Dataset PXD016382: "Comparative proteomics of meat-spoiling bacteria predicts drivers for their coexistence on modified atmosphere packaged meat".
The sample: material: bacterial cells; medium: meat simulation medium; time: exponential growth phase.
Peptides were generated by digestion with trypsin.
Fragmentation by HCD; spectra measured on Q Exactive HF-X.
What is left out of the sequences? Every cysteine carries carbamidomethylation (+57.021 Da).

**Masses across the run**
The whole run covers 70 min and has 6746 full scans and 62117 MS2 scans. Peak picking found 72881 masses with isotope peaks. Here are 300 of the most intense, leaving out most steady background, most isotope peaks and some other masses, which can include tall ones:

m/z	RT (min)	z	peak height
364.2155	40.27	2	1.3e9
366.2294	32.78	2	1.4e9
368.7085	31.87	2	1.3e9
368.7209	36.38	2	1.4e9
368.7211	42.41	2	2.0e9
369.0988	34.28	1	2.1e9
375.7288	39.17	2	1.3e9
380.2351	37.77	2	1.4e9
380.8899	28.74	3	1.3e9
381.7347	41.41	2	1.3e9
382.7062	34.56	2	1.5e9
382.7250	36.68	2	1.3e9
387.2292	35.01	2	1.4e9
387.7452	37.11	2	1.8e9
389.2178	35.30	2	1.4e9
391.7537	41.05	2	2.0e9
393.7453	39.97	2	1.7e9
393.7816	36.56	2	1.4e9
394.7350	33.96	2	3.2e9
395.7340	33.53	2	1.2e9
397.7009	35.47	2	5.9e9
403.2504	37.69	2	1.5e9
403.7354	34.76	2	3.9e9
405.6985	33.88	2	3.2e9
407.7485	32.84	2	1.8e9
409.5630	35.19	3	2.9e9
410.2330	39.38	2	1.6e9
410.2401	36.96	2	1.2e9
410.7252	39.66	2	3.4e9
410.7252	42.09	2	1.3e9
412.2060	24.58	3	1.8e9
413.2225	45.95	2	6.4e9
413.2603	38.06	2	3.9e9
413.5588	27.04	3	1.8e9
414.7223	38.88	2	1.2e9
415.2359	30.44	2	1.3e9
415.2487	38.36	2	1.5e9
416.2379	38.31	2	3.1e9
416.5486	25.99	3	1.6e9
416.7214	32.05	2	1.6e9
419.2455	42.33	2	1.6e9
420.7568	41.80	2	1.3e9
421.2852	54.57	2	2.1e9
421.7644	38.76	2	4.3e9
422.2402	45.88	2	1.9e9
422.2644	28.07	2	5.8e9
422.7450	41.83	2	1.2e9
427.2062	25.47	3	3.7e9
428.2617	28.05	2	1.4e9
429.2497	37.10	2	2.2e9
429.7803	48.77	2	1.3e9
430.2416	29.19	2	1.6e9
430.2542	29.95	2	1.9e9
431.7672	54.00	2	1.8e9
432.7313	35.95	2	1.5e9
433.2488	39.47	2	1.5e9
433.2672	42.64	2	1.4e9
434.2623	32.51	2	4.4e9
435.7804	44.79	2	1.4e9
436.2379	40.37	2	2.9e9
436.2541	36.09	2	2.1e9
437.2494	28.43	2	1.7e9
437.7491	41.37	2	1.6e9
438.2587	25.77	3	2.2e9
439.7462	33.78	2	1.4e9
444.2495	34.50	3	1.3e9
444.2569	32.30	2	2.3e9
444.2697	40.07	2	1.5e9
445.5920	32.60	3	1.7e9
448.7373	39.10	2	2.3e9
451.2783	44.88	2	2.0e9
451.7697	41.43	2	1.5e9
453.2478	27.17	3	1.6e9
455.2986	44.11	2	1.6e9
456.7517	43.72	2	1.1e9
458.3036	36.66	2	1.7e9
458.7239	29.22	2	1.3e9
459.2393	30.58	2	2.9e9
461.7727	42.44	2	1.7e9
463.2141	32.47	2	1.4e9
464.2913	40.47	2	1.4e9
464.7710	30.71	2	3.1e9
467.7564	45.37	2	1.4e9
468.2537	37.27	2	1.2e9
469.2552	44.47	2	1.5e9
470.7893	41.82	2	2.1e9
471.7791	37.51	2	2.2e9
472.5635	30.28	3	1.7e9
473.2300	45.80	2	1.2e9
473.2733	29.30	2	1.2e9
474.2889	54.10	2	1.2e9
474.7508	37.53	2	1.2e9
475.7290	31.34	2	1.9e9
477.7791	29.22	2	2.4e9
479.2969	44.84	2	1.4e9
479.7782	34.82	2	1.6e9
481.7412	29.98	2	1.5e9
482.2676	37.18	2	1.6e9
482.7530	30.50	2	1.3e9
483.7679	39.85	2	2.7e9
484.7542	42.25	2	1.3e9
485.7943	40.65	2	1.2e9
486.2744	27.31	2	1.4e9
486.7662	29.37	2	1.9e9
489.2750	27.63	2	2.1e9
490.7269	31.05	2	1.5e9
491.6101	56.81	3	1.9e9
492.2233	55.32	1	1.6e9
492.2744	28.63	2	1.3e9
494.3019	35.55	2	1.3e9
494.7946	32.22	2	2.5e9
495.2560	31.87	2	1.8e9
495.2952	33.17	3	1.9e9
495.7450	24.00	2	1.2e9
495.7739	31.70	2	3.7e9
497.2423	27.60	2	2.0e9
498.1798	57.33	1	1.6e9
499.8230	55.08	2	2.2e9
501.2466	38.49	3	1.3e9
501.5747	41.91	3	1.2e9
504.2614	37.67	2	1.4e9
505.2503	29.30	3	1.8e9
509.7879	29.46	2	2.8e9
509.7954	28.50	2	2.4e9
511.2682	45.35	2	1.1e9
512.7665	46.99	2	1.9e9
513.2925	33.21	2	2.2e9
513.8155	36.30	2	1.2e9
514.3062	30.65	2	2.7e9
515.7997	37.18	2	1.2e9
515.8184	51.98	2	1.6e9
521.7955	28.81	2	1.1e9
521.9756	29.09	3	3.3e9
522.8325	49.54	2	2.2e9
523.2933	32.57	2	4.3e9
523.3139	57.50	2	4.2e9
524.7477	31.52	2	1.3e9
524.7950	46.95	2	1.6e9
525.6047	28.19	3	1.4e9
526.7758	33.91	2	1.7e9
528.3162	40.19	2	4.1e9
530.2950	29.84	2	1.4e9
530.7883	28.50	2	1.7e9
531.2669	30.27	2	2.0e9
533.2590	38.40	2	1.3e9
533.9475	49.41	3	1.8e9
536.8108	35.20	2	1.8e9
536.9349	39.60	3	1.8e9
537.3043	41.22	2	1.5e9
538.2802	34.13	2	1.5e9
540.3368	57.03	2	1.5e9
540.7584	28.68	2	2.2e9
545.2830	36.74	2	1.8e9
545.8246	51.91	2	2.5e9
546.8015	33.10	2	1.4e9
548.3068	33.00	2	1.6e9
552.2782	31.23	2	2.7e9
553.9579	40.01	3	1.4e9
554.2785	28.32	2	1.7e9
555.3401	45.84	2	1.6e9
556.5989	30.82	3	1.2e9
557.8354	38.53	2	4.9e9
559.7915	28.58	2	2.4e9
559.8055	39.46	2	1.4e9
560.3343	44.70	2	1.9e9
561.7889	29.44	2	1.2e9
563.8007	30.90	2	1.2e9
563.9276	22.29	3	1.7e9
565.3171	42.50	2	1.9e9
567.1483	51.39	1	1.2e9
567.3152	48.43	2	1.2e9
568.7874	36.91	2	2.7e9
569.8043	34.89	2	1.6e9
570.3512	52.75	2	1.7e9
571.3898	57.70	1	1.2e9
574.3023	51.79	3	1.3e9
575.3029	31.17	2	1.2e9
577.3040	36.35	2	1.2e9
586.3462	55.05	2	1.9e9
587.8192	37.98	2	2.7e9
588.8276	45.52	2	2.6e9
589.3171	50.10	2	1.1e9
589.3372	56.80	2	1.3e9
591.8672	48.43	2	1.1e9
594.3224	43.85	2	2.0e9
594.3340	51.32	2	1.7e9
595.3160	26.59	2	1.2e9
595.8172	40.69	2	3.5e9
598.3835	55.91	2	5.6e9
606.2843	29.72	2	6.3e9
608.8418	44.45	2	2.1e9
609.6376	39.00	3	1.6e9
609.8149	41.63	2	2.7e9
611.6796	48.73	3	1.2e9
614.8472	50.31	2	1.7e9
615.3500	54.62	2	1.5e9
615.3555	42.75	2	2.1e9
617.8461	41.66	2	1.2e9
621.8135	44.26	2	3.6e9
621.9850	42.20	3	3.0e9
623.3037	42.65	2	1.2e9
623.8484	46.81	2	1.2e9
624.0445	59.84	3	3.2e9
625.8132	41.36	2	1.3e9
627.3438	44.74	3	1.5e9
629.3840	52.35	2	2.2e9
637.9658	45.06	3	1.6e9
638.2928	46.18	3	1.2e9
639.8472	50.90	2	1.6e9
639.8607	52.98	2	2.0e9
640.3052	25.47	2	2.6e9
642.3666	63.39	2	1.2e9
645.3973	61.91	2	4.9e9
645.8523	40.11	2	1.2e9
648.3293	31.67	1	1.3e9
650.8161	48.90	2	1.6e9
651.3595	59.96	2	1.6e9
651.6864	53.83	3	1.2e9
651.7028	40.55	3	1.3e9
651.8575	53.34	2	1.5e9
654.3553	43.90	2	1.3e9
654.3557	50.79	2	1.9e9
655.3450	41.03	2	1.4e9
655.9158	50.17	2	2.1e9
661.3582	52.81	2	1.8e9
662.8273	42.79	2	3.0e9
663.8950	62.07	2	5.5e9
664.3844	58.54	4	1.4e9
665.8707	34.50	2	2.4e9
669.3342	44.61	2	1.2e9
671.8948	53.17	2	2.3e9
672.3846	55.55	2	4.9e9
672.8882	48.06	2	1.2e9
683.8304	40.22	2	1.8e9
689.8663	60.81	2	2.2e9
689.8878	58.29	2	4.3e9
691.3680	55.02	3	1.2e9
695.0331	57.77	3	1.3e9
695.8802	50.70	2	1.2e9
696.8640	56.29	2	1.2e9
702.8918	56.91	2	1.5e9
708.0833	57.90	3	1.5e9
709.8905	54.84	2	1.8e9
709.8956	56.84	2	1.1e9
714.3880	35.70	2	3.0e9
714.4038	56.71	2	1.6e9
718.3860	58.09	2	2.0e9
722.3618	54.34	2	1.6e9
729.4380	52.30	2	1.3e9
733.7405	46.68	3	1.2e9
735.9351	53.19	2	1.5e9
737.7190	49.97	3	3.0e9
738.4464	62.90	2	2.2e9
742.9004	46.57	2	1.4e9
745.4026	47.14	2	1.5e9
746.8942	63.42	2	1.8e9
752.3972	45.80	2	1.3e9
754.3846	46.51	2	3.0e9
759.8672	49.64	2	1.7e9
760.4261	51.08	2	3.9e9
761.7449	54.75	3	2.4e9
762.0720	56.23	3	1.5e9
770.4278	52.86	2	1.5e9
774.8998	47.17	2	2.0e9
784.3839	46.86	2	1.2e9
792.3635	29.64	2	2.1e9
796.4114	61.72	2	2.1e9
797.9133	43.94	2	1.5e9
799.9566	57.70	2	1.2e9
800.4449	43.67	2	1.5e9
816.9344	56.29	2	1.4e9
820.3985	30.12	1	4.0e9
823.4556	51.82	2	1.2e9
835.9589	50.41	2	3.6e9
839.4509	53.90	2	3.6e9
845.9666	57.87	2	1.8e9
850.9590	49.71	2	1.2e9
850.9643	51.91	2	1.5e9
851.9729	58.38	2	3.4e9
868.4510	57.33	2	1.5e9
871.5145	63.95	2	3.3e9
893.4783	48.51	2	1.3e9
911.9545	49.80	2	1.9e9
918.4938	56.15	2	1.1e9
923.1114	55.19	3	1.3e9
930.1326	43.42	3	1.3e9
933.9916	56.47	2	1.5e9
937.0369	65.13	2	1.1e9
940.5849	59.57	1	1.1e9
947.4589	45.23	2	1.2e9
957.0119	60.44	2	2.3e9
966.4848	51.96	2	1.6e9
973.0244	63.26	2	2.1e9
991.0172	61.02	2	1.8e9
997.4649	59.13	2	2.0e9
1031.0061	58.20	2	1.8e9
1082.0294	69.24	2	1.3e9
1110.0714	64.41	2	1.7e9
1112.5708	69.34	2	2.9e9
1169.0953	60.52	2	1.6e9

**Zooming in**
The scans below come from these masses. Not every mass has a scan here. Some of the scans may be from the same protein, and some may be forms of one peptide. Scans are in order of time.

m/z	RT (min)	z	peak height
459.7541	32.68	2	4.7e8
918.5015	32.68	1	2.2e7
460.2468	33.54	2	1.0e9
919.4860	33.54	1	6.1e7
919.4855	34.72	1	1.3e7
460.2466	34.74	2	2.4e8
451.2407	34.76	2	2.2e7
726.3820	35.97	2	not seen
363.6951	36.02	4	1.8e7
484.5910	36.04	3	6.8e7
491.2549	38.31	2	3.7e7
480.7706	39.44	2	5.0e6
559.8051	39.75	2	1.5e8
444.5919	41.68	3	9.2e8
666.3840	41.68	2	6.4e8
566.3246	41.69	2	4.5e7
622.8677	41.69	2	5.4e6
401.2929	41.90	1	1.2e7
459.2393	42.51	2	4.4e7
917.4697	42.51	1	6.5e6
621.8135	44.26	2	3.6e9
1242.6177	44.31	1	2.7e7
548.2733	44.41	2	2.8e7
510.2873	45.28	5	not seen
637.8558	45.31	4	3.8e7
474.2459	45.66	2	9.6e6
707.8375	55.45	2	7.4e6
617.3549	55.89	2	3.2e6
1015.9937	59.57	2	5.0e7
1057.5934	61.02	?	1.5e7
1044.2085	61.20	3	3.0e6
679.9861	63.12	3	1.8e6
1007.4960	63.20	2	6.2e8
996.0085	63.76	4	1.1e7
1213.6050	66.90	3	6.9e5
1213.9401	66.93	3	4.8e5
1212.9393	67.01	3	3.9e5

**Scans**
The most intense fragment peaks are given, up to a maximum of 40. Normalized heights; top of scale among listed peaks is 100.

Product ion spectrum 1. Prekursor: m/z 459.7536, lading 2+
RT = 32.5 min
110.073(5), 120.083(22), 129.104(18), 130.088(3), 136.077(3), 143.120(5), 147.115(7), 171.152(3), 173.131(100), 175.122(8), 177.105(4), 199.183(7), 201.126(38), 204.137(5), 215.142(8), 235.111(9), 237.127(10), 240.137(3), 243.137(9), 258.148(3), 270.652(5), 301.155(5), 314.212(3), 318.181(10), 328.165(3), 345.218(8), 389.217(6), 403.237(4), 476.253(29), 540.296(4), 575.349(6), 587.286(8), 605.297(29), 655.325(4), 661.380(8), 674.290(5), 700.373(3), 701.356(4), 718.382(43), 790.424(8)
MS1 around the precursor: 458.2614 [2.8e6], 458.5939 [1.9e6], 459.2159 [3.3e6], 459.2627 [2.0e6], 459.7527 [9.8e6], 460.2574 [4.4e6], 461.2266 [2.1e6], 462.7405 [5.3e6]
Best hit: SLLESANGK
Probability correct: 0.99
Other contenders: nothing close
Ion assignments: 129.104 -> y1-18, 130.088 -> y1-17, 147.115 -> y1, 173.131 -> a2, 201.126 -> b2, 204.137 -> y2, 215.142 -> int(LE-28), 243.137 -> int(LE), 301.155 -> y3-17, 314.212 -> b3, 318.181 -> y3, 389.217 -> y4, 476.253 -> y5, 587.286 -> y6-18, 605.297 -> y6, 700.373 -> y7-18, 701.356 -> y7-17, 718.382 -> y7

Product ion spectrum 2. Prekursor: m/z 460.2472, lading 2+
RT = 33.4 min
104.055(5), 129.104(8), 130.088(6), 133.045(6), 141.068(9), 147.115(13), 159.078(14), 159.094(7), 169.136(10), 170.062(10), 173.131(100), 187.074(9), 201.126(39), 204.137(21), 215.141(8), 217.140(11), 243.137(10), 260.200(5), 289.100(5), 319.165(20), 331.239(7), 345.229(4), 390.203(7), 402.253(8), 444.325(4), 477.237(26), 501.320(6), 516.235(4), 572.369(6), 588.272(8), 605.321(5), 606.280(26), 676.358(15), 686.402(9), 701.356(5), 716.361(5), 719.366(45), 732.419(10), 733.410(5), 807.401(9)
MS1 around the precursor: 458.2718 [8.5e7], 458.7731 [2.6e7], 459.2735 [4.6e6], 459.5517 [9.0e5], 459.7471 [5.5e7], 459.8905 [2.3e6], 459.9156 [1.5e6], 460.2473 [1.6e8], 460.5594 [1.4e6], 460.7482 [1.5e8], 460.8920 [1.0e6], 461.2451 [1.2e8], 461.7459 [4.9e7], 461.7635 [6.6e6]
Against scan 1, the neutral mass is about 0.99 Da heavier. Recurring here: that scan's b2, y1 and y2. Moved by the same mass: that scan's y3 to 319.165, y4 to 390.203, y5 to 477.237, y6 to 606.280, y7 to 719.366.
Best hit: SLLESAN(+0.98)GK
Probability correct: 0.99
Other contenders: nothing close
Ion assignments: 129.104 -> y1-18, 130.088 -> y1-17, 141.068 -> int(SA-18), 147.115 -> y1, 159.078 -> int(SA), 173.131 -> a2, 187.074 -> int(AN(+0.98)), 201.126 -> b2, 204.137 -> y2, 215.141 -> int(LE-28), 243.137 -> int(LE), 319.165 -> y3, 390.203 -> y4, 477.237 -> y5, 588.272 -> y6-18, 606.280 -> y6, 701.356 -> y7-18, 716.361 -> b7, 719.366 -> y7

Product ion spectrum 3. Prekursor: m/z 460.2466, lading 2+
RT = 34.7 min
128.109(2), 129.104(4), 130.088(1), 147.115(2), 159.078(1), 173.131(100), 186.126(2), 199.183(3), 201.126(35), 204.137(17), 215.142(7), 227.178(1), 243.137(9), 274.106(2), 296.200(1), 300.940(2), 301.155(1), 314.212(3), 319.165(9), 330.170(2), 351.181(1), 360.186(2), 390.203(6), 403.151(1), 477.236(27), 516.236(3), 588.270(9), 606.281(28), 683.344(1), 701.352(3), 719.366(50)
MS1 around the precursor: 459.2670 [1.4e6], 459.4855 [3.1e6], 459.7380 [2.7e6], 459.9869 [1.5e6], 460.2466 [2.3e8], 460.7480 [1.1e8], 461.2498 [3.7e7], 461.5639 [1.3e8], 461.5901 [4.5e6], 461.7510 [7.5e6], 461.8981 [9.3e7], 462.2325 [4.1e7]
Same precursor as scan 2. Shared peaks include that scan's b2, y1, y2, y3, y4, y5, y6 and y7.
Best hit: SLLESAN(+0.98)GK
Probability correct: 0.99
Other contenders: nothing close
Ion assignments: 129.104 -> y1-18, 130.088 -> y1-17, 147.115 -> y1, 159.078 -> int(SA), 173.131 -> a2, 186.126 -> y2-18, 199.183 -> int(LL-28), 201.126 -> b2, 204.137 -> y2, 215.142 -> int(LE-28), 227.178 -> int(LL), 243.137 -> int(LE), 274.106 -> int(SAN(+0.98)), 296.200 -> b3-18, 301.155 -> y3-18, 314.212 -> b3, 319.165 -> y3, 330.170 -> int(LES), 351.181 -> y7-18^2+, 360.186 -> y7^2+, 390.203 -> y4, 403.151 -> int(ESAN(+0.98)), 477.236 -> y5, 588.270 -> y6-18, 606.281 -> y6, 701.352 -> y7-18, 719.366 -> y7

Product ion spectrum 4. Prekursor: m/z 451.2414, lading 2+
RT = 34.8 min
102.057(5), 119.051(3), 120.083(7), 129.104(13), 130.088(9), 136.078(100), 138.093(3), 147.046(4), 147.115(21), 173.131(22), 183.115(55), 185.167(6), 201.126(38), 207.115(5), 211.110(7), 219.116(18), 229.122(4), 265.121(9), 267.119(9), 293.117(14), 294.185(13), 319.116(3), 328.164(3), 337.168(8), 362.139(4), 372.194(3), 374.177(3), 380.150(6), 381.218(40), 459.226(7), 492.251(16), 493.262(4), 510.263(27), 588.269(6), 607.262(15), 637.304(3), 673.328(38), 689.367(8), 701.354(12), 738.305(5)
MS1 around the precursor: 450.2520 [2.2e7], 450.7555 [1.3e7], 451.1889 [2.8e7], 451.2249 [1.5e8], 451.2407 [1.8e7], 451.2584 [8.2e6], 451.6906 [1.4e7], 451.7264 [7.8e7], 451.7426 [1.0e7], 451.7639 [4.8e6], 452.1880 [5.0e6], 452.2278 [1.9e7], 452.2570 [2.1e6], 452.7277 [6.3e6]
Compared with scan 1, the neutral mass is about 17.02 Da lighter. Recurring here: that scan's b2 and y1. Moved by the same mass: that scan's y4 to 372.194, y5 to 459.226, y6 to 588.269, y7 to 701.354.
Best hit: SLLESAN(-17.03)GK
Probability correct: 0.70
Other contenders: another sequence or form (prob. 0.30)
Ion assignments: 102.057 -> immonium E, 129.104 -> y1-18, 130.088 -> y1-17, 147.115 -> y1, 173.131 -> a2, 183.115 -> b2-18, 201.126 -> b2, 372.194 -> y4, 459.226 -> y5, 588.269 -> y6, 701.354 -> y7

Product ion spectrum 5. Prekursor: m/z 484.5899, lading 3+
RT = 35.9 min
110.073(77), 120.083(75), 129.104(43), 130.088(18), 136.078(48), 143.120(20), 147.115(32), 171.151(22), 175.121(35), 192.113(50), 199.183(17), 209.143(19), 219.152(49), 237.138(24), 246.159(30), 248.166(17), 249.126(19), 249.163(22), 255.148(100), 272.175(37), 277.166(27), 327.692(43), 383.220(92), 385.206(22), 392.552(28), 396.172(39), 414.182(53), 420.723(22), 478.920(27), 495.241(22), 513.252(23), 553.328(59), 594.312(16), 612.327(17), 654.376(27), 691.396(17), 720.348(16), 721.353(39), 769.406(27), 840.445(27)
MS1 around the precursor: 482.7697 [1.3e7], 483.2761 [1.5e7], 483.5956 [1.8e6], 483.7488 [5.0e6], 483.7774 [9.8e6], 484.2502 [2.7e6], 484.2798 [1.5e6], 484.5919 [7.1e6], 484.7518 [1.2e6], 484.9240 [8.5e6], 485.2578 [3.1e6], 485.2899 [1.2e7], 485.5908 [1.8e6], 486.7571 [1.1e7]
Best hit: EFHVVADTGIHAR
Probability correct: 0.99
Other contenders: nothing close
Ion assignments: 110.073 -> immonium H, 120.083 -> immonium F, 175.121 -> y1, 192.113 -> y3^2+, 209.143 -> int(HV-28), 237.138 -> int(HV), 246.159 -> y2, 249.126 -> a2, 277.166 -> y5^2+, 327.692 -> y6^2+, 383.220 -> y3, 385.206 -> y7^2+, 392.552 -> y11^3+, 396.172 -> b3-18, 414.182 -> b3, 420.723 -> y8^2+, 478.920 -> precursor-17^3+, 495.241 -> b4-18, 513.252 -> b4, 553.328 -> y5, 594.312 -> b5-18, 612.327 -> b5, 654.376 -> y6, 769.406 -> y7, 840.445 -> y8

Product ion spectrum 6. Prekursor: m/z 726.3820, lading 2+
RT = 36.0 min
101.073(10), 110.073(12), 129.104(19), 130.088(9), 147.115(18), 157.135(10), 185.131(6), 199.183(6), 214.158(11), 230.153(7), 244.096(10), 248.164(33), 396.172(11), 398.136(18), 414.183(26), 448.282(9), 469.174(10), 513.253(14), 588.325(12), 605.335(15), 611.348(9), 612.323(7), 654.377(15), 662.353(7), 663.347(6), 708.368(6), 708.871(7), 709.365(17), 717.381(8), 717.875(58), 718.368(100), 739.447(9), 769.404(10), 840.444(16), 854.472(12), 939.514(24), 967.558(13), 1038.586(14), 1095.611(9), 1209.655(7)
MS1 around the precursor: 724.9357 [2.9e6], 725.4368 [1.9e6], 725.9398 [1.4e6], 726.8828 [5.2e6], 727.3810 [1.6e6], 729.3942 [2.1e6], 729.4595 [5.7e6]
Same neutral mass as scan 5, in a different charge state and at about the same time. Shared peaks include scan 5's b3, b4, b5, y6, y7 and y8.
Best hit: EFHVVADTGIHAR
Probability correct: 0.99
Other contenders: nothing close
Ion assignments: 110.073 -> immonium H, 396.172 -> b3-18, 414.183 -> b3, 513.253 -> b4, 588.325 -> y11^2+, 612.323 -> b5, 654.377 -> y6, 717.381 -> precursor-18^2+, 717.875 -> precursor-17^2+, 769.404 -> y7, 840.444 -> y8, 939.514 -> y9, 1038.586 -> y10

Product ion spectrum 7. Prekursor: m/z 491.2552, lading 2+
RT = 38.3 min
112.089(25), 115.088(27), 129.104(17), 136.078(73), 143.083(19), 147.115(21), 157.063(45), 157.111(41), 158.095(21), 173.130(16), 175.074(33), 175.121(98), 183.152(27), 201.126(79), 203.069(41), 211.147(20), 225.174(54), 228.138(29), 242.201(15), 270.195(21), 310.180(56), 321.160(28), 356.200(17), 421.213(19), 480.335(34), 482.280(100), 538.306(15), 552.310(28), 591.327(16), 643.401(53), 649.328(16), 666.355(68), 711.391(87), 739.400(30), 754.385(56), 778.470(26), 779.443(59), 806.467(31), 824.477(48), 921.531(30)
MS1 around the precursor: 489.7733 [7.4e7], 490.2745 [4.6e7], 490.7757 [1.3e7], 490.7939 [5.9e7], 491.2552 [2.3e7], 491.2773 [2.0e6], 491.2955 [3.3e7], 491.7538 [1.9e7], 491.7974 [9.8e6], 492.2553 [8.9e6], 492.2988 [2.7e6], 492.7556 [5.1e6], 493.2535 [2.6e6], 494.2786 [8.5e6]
Best hit: SDINLEYK
Probability correct: 0.99
Other contenders: nothing close
Ion assignments: 129.104 -> y1-18, 136.078 -> immonium Y, 147.115 -> y1, 175.074 -> a2, 203.069 -> b2, 310.180 -> y2, 421.213 -> y3-18, 552.310 -> y4, 649.328 -> y5-17, 666.355 -> y5, 779.443 -> y6

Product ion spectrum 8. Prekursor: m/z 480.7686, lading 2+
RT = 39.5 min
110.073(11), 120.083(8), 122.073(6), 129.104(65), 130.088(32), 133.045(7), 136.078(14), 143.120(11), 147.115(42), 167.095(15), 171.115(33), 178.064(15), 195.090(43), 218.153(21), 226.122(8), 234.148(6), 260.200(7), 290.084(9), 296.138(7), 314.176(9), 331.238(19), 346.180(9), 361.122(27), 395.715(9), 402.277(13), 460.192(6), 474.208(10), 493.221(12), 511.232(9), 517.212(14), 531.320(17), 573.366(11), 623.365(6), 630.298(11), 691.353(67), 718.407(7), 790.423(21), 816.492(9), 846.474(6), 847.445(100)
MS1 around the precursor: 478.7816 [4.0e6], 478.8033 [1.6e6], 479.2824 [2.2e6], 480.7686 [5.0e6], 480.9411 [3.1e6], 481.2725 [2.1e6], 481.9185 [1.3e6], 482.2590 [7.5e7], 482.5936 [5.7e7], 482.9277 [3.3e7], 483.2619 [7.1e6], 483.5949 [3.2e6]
Best hit: IGVCEAIAK
Probability correct: 0.99
Other contenders: nothing close
Ion assignments: 129.104 -> y1-18, 130.088 -> y1-17, 133.045 -> immonium C(cam), 143.120 -> a2, 147.115 -> y1, 171.115 -> b2, 218.153 -> y2, 290.084 -> int(CE), 314.176 -> int(EAI), 331.238 -> y3, 346.180 -> y6^2+, 361.122 -> int(CEA), 395.715 -> y7^2+, 402.277 -> y4, 460.192 -> int(VCEA), 474.208 -> int(CEAI), 531.320 -> y5, 630.298 -> b6, 691.353 -> y6, 790.423 -> y7, 847.445 -> y8

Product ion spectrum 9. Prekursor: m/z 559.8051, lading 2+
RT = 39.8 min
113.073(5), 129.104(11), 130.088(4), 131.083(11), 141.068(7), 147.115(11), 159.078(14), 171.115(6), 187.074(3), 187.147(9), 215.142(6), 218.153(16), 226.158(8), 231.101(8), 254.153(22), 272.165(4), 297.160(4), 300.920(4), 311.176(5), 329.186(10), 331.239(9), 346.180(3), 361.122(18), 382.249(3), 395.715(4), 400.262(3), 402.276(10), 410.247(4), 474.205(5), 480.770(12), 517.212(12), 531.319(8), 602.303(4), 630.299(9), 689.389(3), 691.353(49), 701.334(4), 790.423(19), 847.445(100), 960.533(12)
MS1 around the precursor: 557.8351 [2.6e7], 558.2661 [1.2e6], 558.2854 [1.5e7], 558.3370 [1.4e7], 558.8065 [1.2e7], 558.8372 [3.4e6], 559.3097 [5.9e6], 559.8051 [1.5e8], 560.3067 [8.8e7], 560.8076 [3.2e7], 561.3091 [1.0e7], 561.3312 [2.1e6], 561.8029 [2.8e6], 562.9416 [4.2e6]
Compared with scan 8, the neutral mass is about 158.07 Da heavier. The peaks in common include scan 8's y3, y4, y5, y6, y6^2+, y7, y7^2+ and y8. Moved by the same mass: that scan's b2 to 329.186 (b4 here).
Best hit: GTIGVCEAIAK
Probability correct: 0.99
Other contenders: nothing close
Ion assignments: 129.104 -> y1-18, 130.088 -> y1-17, 131.083 -> a2, 141.068 -> b2-18, 147.115 -> y1, 159.078 -> b2, 171.115 -> int(IG), 187.147 -> int(TI-28), 215.142 -> int(TI), 218.153 -> y2, 254.153 -> b3-18, 272.165 -> b3, 311.176 -> b4-18, 329.186 -> b4, 331.239 -> y3, 346.180 -> y6^2+, 361.122 -> int(CEA), 395.715 -> y7^2+, 402.276 -> y4, 410.247 -> b5-18, 474.205 -> int(CEAI), 480.770 -> y9^2+, 531.319 -> y5, 691.353 -> y6, 790.423 -> y7, 847.445 -> y8, 960.533 -> y9

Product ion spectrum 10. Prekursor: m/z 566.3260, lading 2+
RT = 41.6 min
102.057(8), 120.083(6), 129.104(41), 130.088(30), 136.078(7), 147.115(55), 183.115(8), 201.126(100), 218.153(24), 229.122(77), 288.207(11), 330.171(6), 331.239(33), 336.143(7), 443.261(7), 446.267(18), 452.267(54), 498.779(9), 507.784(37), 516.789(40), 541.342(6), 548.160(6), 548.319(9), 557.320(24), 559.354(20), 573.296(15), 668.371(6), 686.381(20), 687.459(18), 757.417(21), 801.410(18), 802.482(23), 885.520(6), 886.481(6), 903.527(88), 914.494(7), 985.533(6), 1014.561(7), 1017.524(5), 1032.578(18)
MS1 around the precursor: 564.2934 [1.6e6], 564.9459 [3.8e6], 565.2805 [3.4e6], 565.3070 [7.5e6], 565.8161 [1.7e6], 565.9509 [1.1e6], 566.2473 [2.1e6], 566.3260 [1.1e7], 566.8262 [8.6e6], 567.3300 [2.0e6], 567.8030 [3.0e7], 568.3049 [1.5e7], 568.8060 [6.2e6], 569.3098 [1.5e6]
Best hit: VETDKIDLAK
Probability correct: 0.99
Other contenders: nothing close
Ion assignments: 102.057 -> immonium E, 129.104 -> y1-18, 130.088 -> y1-17, 147.115 -> y1, 201.126 -> a2, 218.153 -> y2, 229.122 -> b2, 330.171 -> b3, 331.239 -> y3, 443.261 -> y8-18^2+, 446.267 -> y4, 452.267 -> y8^2+, 507.784 -> y9-18^2+, 516.789 -> y9^2+, 541.342 -> y5-18, 557.320 -> precursor-18^2+, 559.354 -> y5, 573.296 -> b5, 668.371 -> b6-18, 686.381 -> b6, 801.410 -> b7, 802.482 -> y7, 885.520 -> y8-18, 903.527 -> y8, 914.494 -> b8, 985.533 -> b9, 1014.561 -> y9-18, 1032.578 -> y9

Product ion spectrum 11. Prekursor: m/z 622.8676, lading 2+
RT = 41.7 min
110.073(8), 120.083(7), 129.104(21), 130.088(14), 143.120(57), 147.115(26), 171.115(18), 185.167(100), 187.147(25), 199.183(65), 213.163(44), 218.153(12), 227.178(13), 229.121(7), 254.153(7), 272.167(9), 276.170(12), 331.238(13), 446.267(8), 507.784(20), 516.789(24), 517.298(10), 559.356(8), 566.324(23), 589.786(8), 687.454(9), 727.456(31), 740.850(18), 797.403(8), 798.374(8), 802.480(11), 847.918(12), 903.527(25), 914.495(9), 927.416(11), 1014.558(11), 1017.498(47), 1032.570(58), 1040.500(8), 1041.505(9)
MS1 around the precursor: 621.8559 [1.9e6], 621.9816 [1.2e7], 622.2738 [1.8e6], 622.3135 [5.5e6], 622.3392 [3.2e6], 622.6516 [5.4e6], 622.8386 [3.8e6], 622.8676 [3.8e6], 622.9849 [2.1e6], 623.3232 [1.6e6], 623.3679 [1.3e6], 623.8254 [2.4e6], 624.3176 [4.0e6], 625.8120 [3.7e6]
Relative to scan 10, this peptide measures about 113.08 Da heavier. The two peak together, so the shorter may have broken off the longer in the ion source. Shared peaks include scan 10's y2, y3, y4, y5, y7, y8, y9 and y9^2+. Shifted by that mass: scan 10's b7 to 914.495 (b8 here).
Best hit: LVETDKIDLAK
Probability correct: 0.99
Other contenders: nothing close
Ion assignments: 129.104 -> y1-18, 130.088 -> y1-17, 147.115 -> y1, 185.167 -> a2, 213.163 -> b2, 218.153 -> y2, 229.121 -> int(VE), 331.238 -> y3, 446.267 -> y4, 507.784 -> y9-18^2+, 516.789 -> y9^2+, 559.356 -> y5, 566.324 -> y10^2+, 687.454 -> y6, 802.480 -> y7, 903.527 -> y8, 914.495 -> b8, 1014.558 -> y9-18, 1032.570 -> y9

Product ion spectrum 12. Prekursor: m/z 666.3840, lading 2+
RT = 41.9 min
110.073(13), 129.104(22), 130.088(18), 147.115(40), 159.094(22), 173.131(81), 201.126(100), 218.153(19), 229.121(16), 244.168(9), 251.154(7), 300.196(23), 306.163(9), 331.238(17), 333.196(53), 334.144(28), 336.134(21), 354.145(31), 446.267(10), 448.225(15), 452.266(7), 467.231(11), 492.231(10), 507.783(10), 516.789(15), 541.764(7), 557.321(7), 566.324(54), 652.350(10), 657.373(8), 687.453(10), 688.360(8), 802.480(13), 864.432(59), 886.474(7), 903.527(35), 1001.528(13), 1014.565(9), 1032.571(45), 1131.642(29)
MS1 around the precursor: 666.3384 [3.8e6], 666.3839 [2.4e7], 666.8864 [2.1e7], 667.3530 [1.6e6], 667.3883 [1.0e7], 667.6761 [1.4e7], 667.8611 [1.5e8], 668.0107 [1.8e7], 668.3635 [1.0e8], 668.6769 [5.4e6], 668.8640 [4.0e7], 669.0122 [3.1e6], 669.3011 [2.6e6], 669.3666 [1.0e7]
Compared with scan 11, the neutral mass is about 87.03 Da heavier. The two peak together, so the shorter may have broken off the longer in the ion source. Recurring here: scan 11's y3, y4, y6, y7, y8, y9, y9^2+ and y10^2+. Shifted by that mass: scan 11's b2 to 300.196 (b3 here), b8 to 1001.528 (b9 here).
Best hit: SLVETDKIDLAK
Probability correct: 0.99
Other contenders: nothing close
Ion assignments: 129.104 -> y1-18, 130.088 -> y1-17, 147.115 -> y1, 173.131 -> a2, 201.126 -> b2, 218.153 -> y2, 229.121 -> int(VE), 300.196 -> b3, 331.238 -> y3, 446.267 -> y4, 452.266 -> y8^2+, 507.783 -> y9-18^2+, 516.789 -> y9^2+, 557.321 -> y10-18^2+, 566.324 -> y10^2+, 657.373 -> precursor-18^2+, 687.453 -> y6, 802.480 -> y7, 903.527 -> y8, 1001.528 -> b9, 1014.565 -> y9-18, 1032.571 -> y9, 1131.642 -> y10

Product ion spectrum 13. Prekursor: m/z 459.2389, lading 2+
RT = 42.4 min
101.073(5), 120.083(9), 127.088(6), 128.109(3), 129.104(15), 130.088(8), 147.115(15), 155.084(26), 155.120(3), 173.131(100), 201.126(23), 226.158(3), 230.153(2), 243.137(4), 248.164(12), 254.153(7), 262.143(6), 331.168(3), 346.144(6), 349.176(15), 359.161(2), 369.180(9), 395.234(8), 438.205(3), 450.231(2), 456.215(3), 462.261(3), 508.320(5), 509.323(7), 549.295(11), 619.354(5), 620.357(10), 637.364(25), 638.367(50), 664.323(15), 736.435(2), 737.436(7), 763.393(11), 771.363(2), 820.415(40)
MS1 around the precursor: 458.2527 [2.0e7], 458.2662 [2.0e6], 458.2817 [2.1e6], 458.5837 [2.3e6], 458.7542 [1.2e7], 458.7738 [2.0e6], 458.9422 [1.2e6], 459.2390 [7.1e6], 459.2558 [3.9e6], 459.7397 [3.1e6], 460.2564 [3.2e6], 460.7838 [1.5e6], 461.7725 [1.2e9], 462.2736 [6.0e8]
Best hit: PGVDSISDK
Probability correct: 0.99
Other contenders: nothing close
Ion assignments: 127.088 -> a2, 129.104 -> y1-18, 130.088 -> y1-17, 147.115 -> y1, 155.084 -> b2, 226.158 -> a3, 254.153 -> b3, 262.143 -> y2, 331.168 -> y3-18, 349.176 -> y3, 359.161 -> int(GVDS), 369.180 -> b4, 438.205 -> b5-18, 450.231 -> precursor-18^2+, 456.215 -> b5, 462.261 -> y4, 549.295 -> y5, 664.323 -> y6, 763.393 -> y7, 771.363 -> b8, 820.415 -> y8

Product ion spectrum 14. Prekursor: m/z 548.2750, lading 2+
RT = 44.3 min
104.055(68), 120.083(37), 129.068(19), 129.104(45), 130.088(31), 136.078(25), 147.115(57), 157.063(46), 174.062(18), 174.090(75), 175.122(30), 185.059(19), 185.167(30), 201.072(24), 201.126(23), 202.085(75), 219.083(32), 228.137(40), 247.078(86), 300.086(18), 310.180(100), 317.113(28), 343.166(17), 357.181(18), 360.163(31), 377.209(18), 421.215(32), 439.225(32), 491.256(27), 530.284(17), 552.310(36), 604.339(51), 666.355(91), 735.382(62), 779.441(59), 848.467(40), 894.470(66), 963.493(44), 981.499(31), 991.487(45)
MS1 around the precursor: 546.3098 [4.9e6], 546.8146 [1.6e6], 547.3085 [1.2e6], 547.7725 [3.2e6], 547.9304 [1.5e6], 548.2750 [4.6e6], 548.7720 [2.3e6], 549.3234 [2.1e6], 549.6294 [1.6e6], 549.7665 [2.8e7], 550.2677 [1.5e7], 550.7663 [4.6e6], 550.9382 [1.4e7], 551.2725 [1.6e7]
Against scan 7, the neutral mass is about 114.04 Da heavier. Shared peaks include that scan's y1, y2, y4, y5 and y6. Shifted by that mass: that scan's b2 to 317.113 (b3 here).
Best hit: NSDINLEYK
Probability correct: 0.99
Other contenders: nothing close
Ion assignments: 129.104 -> y1-18, 130.088 -> y1-17, 136.078 -> immonium Y, 147.115 -> y1, 174.090 -> a2, 185.059 -> b2-17, 202.085 -> b2, 228.137 -> int(IN), 300.086 -> b3-17, 310.180 -> y2, 317.113 -> b3, 343.166 -> int(DIN), 357.181 -> int(NLE), 421.215 -> y3-18, 439.225 -> y3, 491.256 -> y8^2+, 552.310 -> y4, 666.355 -> y5, 779.441 -> y6, 894.470 -> y7, 963.493 -> y8-18, 981.499 -> y8

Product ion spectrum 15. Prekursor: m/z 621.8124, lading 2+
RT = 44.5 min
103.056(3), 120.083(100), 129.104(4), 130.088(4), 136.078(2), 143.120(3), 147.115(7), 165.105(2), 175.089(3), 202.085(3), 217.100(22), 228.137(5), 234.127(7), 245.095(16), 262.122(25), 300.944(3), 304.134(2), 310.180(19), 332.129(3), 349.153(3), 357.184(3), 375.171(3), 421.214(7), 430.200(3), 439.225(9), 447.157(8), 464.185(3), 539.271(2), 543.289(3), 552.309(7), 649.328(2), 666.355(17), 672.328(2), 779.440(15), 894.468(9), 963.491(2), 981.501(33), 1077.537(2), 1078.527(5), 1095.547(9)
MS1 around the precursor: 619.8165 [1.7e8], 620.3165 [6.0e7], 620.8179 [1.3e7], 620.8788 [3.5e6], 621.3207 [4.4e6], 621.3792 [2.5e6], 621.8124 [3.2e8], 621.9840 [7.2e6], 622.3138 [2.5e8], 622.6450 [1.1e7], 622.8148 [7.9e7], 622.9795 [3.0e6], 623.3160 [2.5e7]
Compared with scan 14, this peptide measures about 147.07 Da heavier. The peaks in common include that scan's y1, y2, y3, y4, y5, y6, y7 and y8. Shifted by that mass: that scan's b2 to 349.153 (b3 here), b3 to 464.185 (b4 here).
Best hit: FNSDINLEYK
Probability correct: 0.99
Other contenders: nothing close
Ion assignments: 120.083 -> immonium F, 129.104 -> y1-18, 130.088 -> y1-17, 136.078 -> immonium Y, 147.115 -> y1, 202.085 -> int(NS), 228.137 -> int(IN), 234.127 -> a2, 245.095 -> b2-17, 262.122 -> b2, 310.180 -> y2, 332.129 -> b3-17, 349.153 -> b3, 357.184 -> int(NLE), 421.214 -> y3-18, 430.200 -> int(NSDI), 439.225 -> y3, 447.157 -> b4-17, 464.185 -> b4, 539.271 -> y9-18^2+, 552.309 -> y4, 649.328 -> y5-17, 666.355 -> y5, 779.440 -> y6, 894.468 -> y7, 963.491 -> y8-18, 981.501 -> y8, 1077.537 -> y9-18, 1078.527 -> y9-17, 1095.547 -> y9

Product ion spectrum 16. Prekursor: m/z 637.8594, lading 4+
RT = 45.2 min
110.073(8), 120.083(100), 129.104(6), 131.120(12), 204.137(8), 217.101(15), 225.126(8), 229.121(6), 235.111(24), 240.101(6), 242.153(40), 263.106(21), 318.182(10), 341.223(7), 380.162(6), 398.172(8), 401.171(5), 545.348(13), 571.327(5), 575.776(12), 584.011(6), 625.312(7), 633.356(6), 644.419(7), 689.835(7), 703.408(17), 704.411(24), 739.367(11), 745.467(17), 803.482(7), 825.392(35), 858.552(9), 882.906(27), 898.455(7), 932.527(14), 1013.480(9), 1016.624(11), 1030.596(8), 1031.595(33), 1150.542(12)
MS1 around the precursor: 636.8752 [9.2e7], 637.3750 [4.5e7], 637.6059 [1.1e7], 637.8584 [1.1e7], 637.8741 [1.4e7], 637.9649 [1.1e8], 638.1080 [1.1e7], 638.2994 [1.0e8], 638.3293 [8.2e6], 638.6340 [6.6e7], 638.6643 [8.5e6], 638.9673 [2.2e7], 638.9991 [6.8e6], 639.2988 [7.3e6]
Best hit: unassigned

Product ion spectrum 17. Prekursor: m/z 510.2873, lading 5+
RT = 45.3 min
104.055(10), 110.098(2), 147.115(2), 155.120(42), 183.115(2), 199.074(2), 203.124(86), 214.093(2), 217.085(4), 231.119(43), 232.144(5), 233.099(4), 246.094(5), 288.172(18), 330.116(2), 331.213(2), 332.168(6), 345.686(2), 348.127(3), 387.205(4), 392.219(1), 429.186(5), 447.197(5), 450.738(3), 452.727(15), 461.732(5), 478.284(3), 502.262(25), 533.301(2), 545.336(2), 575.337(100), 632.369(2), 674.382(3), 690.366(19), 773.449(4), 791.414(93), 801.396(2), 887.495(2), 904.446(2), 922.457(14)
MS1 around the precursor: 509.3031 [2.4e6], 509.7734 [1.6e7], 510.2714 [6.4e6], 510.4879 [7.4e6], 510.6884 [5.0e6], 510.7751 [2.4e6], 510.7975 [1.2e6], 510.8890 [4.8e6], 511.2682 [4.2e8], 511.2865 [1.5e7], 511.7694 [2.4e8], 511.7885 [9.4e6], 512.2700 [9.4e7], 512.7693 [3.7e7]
Best hit: EFHVVADTGIHARPATLLVQSASK
Probability correct: 0.60
Other contenders: another sequence or form (prob. 0.40)
Ion assignments: 147.115 -> y1, 392.219 -> y4, 502.262 -> y5-18

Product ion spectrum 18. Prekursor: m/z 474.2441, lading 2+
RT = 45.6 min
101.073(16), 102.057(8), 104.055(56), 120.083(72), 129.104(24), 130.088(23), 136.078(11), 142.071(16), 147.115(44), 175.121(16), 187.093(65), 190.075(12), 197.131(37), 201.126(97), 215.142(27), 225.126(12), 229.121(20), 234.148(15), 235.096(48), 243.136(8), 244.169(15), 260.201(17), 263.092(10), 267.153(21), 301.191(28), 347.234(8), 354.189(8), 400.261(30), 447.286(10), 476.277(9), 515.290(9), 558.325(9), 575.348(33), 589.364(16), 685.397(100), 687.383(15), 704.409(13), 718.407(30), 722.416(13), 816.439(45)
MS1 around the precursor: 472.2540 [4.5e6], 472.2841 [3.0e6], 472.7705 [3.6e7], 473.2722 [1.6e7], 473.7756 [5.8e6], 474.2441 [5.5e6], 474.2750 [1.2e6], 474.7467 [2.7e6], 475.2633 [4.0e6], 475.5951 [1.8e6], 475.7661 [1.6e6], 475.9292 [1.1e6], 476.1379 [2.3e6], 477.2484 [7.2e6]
Best hit: MMGLDVGPK
Probability correct: 0.99
Other contenders: nothing close
Ion assignments: 104.055 -> immonium M, 129.104 -> y1-18, 130.088 -> y1-17, 147.115 -> y1, 235.096 -> a2, 244.169 -> y2, 263.092 -> b2, 301.191 -> y3, 400.261 -> y4, 515.290 -> y5, 685.397 -> y7, 816.439 -> y8

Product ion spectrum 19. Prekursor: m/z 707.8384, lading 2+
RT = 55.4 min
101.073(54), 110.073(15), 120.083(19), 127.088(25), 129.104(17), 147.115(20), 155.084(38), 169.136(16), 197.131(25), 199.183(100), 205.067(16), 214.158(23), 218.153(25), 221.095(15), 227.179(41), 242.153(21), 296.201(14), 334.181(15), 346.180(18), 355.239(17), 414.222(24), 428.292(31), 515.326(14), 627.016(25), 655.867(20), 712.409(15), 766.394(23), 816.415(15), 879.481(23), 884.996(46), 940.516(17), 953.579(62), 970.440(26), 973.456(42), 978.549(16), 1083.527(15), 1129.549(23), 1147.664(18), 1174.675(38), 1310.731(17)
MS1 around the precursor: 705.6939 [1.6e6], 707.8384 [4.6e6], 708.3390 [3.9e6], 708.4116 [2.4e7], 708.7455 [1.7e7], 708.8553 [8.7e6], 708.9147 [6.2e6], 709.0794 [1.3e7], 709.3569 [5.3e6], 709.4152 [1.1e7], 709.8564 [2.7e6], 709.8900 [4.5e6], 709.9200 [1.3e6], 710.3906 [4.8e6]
Best hit: GPMGVFEMSNFAK
Probability correct: 0.90
Other contenders: nothing close
Ion assignments: 120.083 -> immonium F, 127.088 -> a2, 129.104 -> y1-18, 147.115 -> y1, 155.084 -> b2, 218.153 -> y2, 973.456 -> y8, 1129.549 -> y10

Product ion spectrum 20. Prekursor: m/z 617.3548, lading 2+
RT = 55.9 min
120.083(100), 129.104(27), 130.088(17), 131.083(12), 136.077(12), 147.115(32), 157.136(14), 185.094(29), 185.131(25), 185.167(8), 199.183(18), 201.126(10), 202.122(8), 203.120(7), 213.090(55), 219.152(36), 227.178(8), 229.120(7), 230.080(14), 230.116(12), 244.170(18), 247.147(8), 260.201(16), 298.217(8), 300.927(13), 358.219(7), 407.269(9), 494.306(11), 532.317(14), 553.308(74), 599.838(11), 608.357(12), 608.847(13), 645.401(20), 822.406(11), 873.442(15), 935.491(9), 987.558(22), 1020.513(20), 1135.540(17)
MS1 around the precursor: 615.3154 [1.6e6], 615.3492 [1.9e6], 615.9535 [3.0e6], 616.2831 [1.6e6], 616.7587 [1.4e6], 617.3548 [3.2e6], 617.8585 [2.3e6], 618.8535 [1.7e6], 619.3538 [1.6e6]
Best hit: VFDNLLSNALK
Probability correct: 0.99
Other contenders: nothing close
Ion assignments: 120.083 -> immonium F, 129.104 -> y1-18, 130.088 -> y1-17, 147.115 -> y1, 219.152 -> a2, 247.147 -> b2, 260.201 -> y2, 532.317 -> y5, 608.847 -> precursor-17^2+, 645.401 -> y6, 987.558 -> y9

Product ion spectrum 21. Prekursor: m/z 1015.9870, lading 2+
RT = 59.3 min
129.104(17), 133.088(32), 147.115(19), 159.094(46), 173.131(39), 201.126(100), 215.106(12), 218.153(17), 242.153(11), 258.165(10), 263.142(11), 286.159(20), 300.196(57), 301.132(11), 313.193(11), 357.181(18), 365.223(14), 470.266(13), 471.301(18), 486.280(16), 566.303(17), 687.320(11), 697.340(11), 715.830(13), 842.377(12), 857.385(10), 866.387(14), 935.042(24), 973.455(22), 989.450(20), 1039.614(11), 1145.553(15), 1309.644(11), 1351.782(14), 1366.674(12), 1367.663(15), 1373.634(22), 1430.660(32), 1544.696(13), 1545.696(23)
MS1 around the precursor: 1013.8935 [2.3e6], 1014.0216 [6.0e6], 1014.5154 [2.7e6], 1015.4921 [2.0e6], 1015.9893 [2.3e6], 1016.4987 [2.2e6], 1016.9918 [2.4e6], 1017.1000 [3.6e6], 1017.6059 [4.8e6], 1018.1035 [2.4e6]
Best hit: TVVWN(+0.98)GPMGVFEM(+15.99)SNFAK
Probability correct: 0.90
Other contenders: TVVWN(+0.98)GPM(+15.99)GVFEMSNFAK (prob. 0.10)
Localization is not certain.
Ion assignments for the first candidate: 129.104 -> y1-18, 147.115 -> y1, 159.094 -> immonium W, 173.131 -> a2, 201.126 -> b2, 218.153 -> y2, 258.165 -> int(VW-28), 286.159 -> int(VW), 300.196 -> b3, 365.223 -> y3, 486.280 -> b4, 566.303 -> y5, 687.320 -> y12^2+, 715.830 -> y13^2+, 842.377 -> y7, 857.385 -> y15-18^2+, 866.387 -> y15^2+, 989.450 -> y8, 1145.553 -> y10, 1309.644 -> y12-64, 1373.634 -> y12, 1430.660 -> y13, 1545.696 -> y14

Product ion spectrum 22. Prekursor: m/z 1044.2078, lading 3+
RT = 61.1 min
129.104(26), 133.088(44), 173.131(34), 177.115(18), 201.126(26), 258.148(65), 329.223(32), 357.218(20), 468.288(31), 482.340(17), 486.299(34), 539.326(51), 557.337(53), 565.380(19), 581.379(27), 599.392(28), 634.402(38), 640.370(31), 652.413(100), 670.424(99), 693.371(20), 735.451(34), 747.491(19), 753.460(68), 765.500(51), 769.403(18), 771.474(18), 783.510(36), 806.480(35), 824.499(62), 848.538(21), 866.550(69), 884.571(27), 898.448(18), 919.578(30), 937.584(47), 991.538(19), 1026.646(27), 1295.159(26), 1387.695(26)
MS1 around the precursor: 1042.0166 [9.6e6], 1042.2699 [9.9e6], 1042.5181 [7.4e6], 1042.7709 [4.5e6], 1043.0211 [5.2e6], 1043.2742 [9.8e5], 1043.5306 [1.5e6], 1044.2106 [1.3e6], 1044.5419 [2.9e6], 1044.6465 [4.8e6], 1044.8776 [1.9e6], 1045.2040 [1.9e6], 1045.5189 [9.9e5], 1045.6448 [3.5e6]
Best hit: SLGVGQGADVVITAEGADEADAINAIADTMKK
Probability correct: 0.60
Other contenders: another sequence or form (prob. 0.40)
Ion assignments: 129.104 -> y1-18, 173.131 -> a2, 201.126 -> b2, 258.148 -> b3, 329.223 -> a4, 357.218 -> b4, 693.371 -> y6, 991.538 -> y9, 1295.159 -> y26^2+, 1387.695 -> y28^2+

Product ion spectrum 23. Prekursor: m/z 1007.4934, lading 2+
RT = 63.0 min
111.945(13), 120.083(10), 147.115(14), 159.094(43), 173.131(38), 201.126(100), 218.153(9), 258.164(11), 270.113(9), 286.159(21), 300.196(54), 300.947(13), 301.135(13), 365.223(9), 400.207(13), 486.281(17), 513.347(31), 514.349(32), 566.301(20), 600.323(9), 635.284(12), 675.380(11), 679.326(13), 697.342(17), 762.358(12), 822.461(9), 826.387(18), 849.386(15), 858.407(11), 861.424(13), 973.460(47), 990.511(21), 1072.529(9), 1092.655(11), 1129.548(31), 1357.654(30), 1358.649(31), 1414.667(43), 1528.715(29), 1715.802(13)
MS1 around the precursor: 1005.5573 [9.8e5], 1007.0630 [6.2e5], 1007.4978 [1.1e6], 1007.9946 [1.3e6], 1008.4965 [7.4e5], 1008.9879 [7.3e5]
Against scan 19, this peptide measures about 599.31 Da heavier. Shared peaks include that scan's y1, y2, y8 and y10.
Best hit: TVVWNGPMGVFEMSNFAK
Probability correct: 0.99
Other contenders: nothing close
Ion assignments: 120.083 -> immonium F, 147.115 -> y1, 159.094 -> immonium W, 173.131 -> a2, 201.126 -> b2, 218.153 -> y2, 258.164 -> int(VW-28), 286.159 -> int(VW), 300.196 -> b3, 301.135 -> int(WN), 365.223 -> y3, 486.281 -> b4, 566.301 -> y5, 600.323 -> b5, 679.326 -> y12^2+, 697.342 -> y6, 826.387 -> y7, 849.386 -> y15-17^2+, 973.460 -> y8, 1072.529 -> y9, 1129.548 -> y10, 1357.654 -> y12, 1358.649 -> y12 isotope, 1414.667 -> y13, 1528.715 -> y14

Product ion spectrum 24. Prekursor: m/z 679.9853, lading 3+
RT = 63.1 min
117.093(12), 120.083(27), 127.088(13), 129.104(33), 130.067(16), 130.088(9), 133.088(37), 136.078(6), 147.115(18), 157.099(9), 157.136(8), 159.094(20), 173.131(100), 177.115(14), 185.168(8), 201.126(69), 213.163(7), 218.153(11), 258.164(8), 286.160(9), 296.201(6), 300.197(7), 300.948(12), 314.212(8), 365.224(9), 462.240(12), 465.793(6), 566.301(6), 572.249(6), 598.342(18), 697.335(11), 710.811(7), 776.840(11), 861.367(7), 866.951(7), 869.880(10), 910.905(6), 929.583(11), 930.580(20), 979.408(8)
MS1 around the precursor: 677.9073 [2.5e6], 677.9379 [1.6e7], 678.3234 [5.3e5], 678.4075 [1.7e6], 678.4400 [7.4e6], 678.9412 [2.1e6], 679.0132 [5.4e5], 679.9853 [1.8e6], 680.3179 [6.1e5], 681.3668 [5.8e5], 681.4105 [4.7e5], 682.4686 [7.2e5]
Best hit: TVVWNGPMGVFEMSNFAK with an aluminium ion in place of three protons (+23.958 Da); the site is not settled
Probability correct: 0.40
Other contenders: another sequence or form (prob. 0.60)
Ion assignments: 120.083 -> immonium F, 129.104 -> y1-18, 130.088 -> y1-17, 147.115 -> y1, 157.099 -> int(GV), 159.094 -> immonium W, 173.131 -> a2, 201.126 -> b2, 218.153 -> y2, 258.164 -> int(VW-28), 286.160 -> int(VW), 300.197 -> b3, 365.224 -> y3, 462.240 -> y4-17, 566.301 -> y5, 710.811 -> y13-18^2+, 776.840 -> y14^2+, 861.367 -> y15-17^2+, 869.880 -> y15^2+, 910.905 -> y16-17^2+, 979.408 -> y8-18

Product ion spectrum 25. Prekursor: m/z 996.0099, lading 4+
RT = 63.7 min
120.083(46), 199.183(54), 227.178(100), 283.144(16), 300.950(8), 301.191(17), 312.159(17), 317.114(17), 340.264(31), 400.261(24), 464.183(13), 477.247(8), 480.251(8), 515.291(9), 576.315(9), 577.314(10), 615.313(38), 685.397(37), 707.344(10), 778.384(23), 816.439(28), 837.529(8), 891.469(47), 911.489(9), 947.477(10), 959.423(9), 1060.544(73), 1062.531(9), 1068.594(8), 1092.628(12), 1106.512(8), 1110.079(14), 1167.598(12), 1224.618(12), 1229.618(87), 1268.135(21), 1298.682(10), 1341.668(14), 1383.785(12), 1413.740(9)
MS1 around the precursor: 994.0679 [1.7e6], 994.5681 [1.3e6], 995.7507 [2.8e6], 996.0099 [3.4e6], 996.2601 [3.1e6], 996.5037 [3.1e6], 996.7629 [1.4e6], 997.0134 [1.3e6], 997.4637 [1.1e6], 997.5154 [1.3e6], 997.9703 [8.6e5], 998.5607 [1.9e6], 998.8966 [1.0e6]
Best hit: LILPVDSVCATEFSNDVPTEIHEAIPANMMGLDVGPK picked at isotope +1
Probability correct: 0.90
Other contenders: nothing close
Ion assignments: 120.083 -> immonium F, 199.183 -> a2, 227.178 -> b2, 283.144 -> int(PAN), 301.191 -> y3, 312.159 -> int(PVD), 317.114 -> int(SND), 340.264 -> b3, 400.261 -> y4, 464.183 -> int(FSND), 515.291 -> y5, 615.313 -> y12^2+, 685.397 -> y7, 707.344 -> int(PTEIHE), 816.439 -> y8, 947.477 -> y9, 1060.544 -> y20^2+, 1068.594 -> b10, 1110.079 -> y21^2+, 1167.598 -> y22^2+, 1224.618 -> y23^2+, 1229.618 -> y12, 1268.135 -> y24^2+, 1298.682 -> b12, 1341.668 -> y25^2+, 1413.740 -> y14

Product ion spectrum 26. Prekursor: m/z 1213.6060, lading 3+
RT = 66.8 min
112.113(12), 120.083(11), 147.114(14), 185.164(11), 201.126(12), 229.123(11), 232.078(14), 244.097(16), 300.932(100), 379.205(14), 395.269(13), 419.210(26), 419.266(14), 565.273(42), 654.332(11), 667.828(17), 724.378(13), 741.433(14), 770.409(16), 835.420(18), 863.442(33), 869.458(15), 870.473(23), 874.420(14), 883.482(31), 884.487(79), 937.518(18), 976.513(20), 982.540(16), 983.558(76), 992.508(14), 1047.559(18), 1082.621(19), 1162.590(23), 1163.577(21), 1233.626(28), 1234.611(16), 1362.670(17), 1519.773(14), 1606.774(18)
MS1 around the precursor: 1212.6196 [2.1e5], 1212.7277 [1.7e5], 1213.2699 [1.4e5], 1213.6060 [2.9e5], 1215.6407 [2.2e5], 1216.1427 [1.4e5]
Best hit: SIMGVM(+15.99)SLGVGQGADVVITAEGADEADAINAIADTMK picked at isotope +2
Probability correct: 0.65
Other contenders: SIM(+15.99)GVMSLGVGQGADVVITAEGADEADAINAIADTMK picked at isotope +2 (prob. 0.25)
Localization is not certain.
Ion assignments for the first candidate: 147.114 -> y1, 201.126 -> b2, 244.097 -> int(GAD), 379.205 -> y3, 565.273 -> y5, 835.420 -> b8, 863.442 -> y8, 874.420 -> b9-18, 976.513 -> y9, 1047.559 -> y10, 1162.590 -> y11, 1233.626 -> y12, 1362.670 -> y13

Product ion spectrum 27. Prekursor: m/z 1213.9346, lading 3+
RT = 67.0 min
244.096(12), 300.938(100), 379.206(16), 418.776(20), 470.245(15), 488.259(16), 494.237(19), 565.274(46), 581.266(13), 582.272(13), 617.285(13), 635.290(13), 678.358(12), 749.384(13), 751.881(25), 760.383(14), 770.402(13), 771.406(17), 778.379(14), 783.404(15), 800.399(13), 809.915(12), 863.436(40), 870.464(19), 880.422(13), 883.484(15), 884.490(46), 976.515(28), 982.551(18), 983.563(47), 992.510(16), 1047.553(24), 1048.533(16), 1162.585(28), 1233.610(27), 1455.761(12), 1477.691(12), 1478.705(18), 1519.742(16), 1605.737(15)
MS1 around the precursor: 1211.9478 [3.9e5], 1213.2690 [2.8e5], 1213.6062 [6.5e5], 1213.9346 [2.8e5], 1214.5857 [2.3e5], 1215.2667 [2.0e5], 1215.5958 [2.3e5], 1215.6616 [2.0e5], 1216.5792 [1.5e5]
Best hit: SIMGVM(+15.99)SLGVGQ(+0.98)GADVVITAEGADEADAINAIADTMK picked at isotope +2
Probability correct: 0.65
Other contenders: SIMGVM(+15.99)SLGVGQGADVVITAEGADEADAINAIADTMK picked at isotope +3 (prob. 0.25)
A deamidated peptide is hard to tell from a heavier isotope of the unmodified one.
Ion assignments for the first candidate: 244.096 -> int(GQ(+0.98)G), 379.206 -> y3, 470.245 -> b5-18, 488.259 -> b5, 494.237 -> y4, 565.274 -> y5, 617.285 -> b6-18, 635.290 -> b6, 678.358 -> y6, 749.384 -> y7, 863.436 -> y8, 976.515 -> y9, 1047.553 -> y10, 1048.533 -> b11, 1162.585 -> y11, 1233.610 -> y12, 1477.691 -> y14, 1478.705 -> y14 isotope, 1519.742 -> b16, 1605.737 -> y16

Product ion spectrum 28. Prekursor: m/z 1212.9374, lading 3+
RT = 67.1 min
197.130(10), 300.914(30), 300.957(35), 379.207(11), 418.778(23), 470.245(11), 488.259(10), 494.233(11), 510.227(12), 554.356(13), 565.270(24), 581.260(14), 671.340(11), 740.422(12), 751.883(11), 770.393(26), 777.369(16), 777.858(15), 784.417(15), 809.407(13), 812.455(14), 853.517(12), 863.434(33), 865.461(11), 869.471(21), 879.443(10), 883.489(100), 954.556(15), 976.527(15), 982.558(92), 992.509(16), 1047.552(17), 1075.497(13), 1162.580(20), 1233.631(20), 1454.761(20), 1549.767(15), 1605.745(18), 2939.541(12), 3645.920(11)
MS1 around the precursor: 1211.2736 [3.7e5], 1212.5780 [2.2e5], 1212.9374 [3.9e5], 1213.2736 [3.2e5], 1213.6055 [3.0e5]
Best hit: SIMGVM(+15.99)SLGVGQGADVVITAEGADEADAINAIADTMK
Probability correct: 0.90
Other contenders: nothing close
Ion assignments: 379.207 -> y3, 470.245 -> b5-18, 488.259 -> b5, 494.233 -> y4, 565.270 -> y5, 863.434 -> y8, 976.527 -> y9, 1047.552 -> y10, 1162.580 -> y11, 1233.631 -> y12, 1605.745 -> y16

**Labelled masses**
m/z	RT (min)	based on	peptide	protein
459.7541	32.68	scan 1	SLLESANGK	pgk
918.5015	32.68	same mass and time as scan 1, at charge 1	SLLESANGK	pgk
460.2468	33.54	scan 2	SLLESAN(+0.98)GK	pgk
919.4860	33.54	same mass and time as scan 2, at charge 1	SLLESAN(+0.98)GK	pgk
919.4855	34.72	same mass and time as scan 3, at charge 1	SLLESAN(+0.98)GK	pgk
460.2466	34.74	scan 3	SLLESAN(+0.98)GK	pgk
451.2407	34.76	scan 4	SLLESAN(-17.03)GK (uncertain)	pgk, if the peptide is right
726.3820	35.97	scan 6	EFHVVADTGIHAR	Phosphocarrier protein HPr (A0A2R8A012)
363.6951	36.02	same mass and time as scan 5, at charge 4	EFHVVADTGIHAR	Phosphocarrier protein HPr (A0A2R8A012)
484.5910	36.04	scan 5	EFHVVADTGIHAR	Phosphocarrier protein HPr (A0A2R8A012)
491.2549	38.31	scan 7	SDINLEYK	Phosphocarrier protein HPr (A0A2R8A012)
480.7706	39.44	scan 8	IGVCEAIAK	pgk
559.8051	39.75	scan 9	GTIGVCEAIAK	pgk
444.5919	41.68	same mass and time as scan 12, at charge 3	SLVETDKIDLAK	pgk
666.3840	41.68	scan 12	SLVETDKIDLAK	pgk
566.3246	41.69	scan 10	VETDKIDLAK	pgk
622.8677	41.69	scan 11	LVETDKIDLAK	pgk
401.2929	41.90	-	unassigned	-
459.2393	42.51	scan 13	PGVDSISDK	pgk
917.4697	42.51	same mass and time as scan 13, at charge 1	PGVDSISDK	pgk
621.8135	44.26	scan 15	FNSDINLEYK	Phosphocarrier protein HPr (A0A2R8A012)
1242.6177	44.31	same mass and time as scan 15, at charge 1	FNSDINLEYK	Phosphocarrier protein HPr (A0A2R8A012)
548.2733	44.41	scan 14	NSDINLEYK	Phosphocarrier protein HPr (A0A2R8A012)
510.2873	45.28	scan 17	EFHVVADTGIHARPATLLVQSASK (uncertain)	Phosphocarrier protein HPr (A0A2R8A012), if the peptide is right
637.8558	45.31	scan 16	unassigned	-
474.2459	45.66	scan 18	MMGLDVGPK	pgk
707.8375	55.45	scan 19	GPMGVFEMSNFAK	pgk
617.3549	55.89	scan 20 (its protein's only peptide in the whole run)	VFDNLLSNALK	histidine kinase (A0AAW9K718) (rests on one peptide)
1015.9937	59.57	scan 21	TVVWN(+0.98)GPMGVFEM(+15.99)SNFAK (site uncertain)	pgk
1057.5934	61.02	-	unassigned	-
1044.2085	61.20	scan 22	SLGVGQGADVVITAEGADEADAINAIADTMKK (uncertain)	Phosphocarrier protein HPr (A0A2R8A012), if the peptide is right
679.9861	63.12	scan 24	TVVWNGPMGVFEMSNFAK with an aluminium ion in place of three protons (+23.958 Da); the site is not settled (only a guess)	pgk, if the peptide is right
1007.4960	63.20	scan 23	TVVWNGPMGVFEMSNFAK	pgk
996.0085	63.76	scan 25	LILPVDSVCATEFSNDVPTEIHEAIPANMMGLDVGPK picked at isotope +1	pgk
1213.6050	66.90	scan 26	SIMGVM(+15.99)SLGVGQGADVVITAEGADEADAINAIADTMK picked at isotope +2 (site uncertain)	Phosphocarrier protein HPr (A0A2R8A012)
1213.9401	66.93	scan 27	SIMGVM(+15.99)SLGVGQ(+0.98)GADVVITAEGADEADAINAIADTMK picked at isotope +2 (uncertain)	Phosphocarrier protein HPr (A0A2R8A012)
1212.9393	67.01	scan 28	SIMGVM(+15.99)SLGVGQGADVVITAEGADEADAINAIADTMK	Phosphocarrier protein HPr (A0A2R8A012)

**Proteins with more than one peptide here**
- Scans 1, 2, 3, 8, 9, 10, 11, 12, 13, 18, 19, 21, 23 and 25: 11 peptides of Phosphoglycerate kinase (pgk, A0A5F0N648). These scans cover residues 241-298, 312-340 and 386-394 of its 394 residues. Scans 4 and 24 may belong here too.
- Scans 5, 6, 7, 14, 15, 26, 27 and 28: 5 peptides of Phosphocarrier protein HPr (CKN69_08025, A0A2R8A012). These scans cover residues 5-17, 29-38 and 46-82 of its 88 residues. Scans 17 and 22 may belong here too.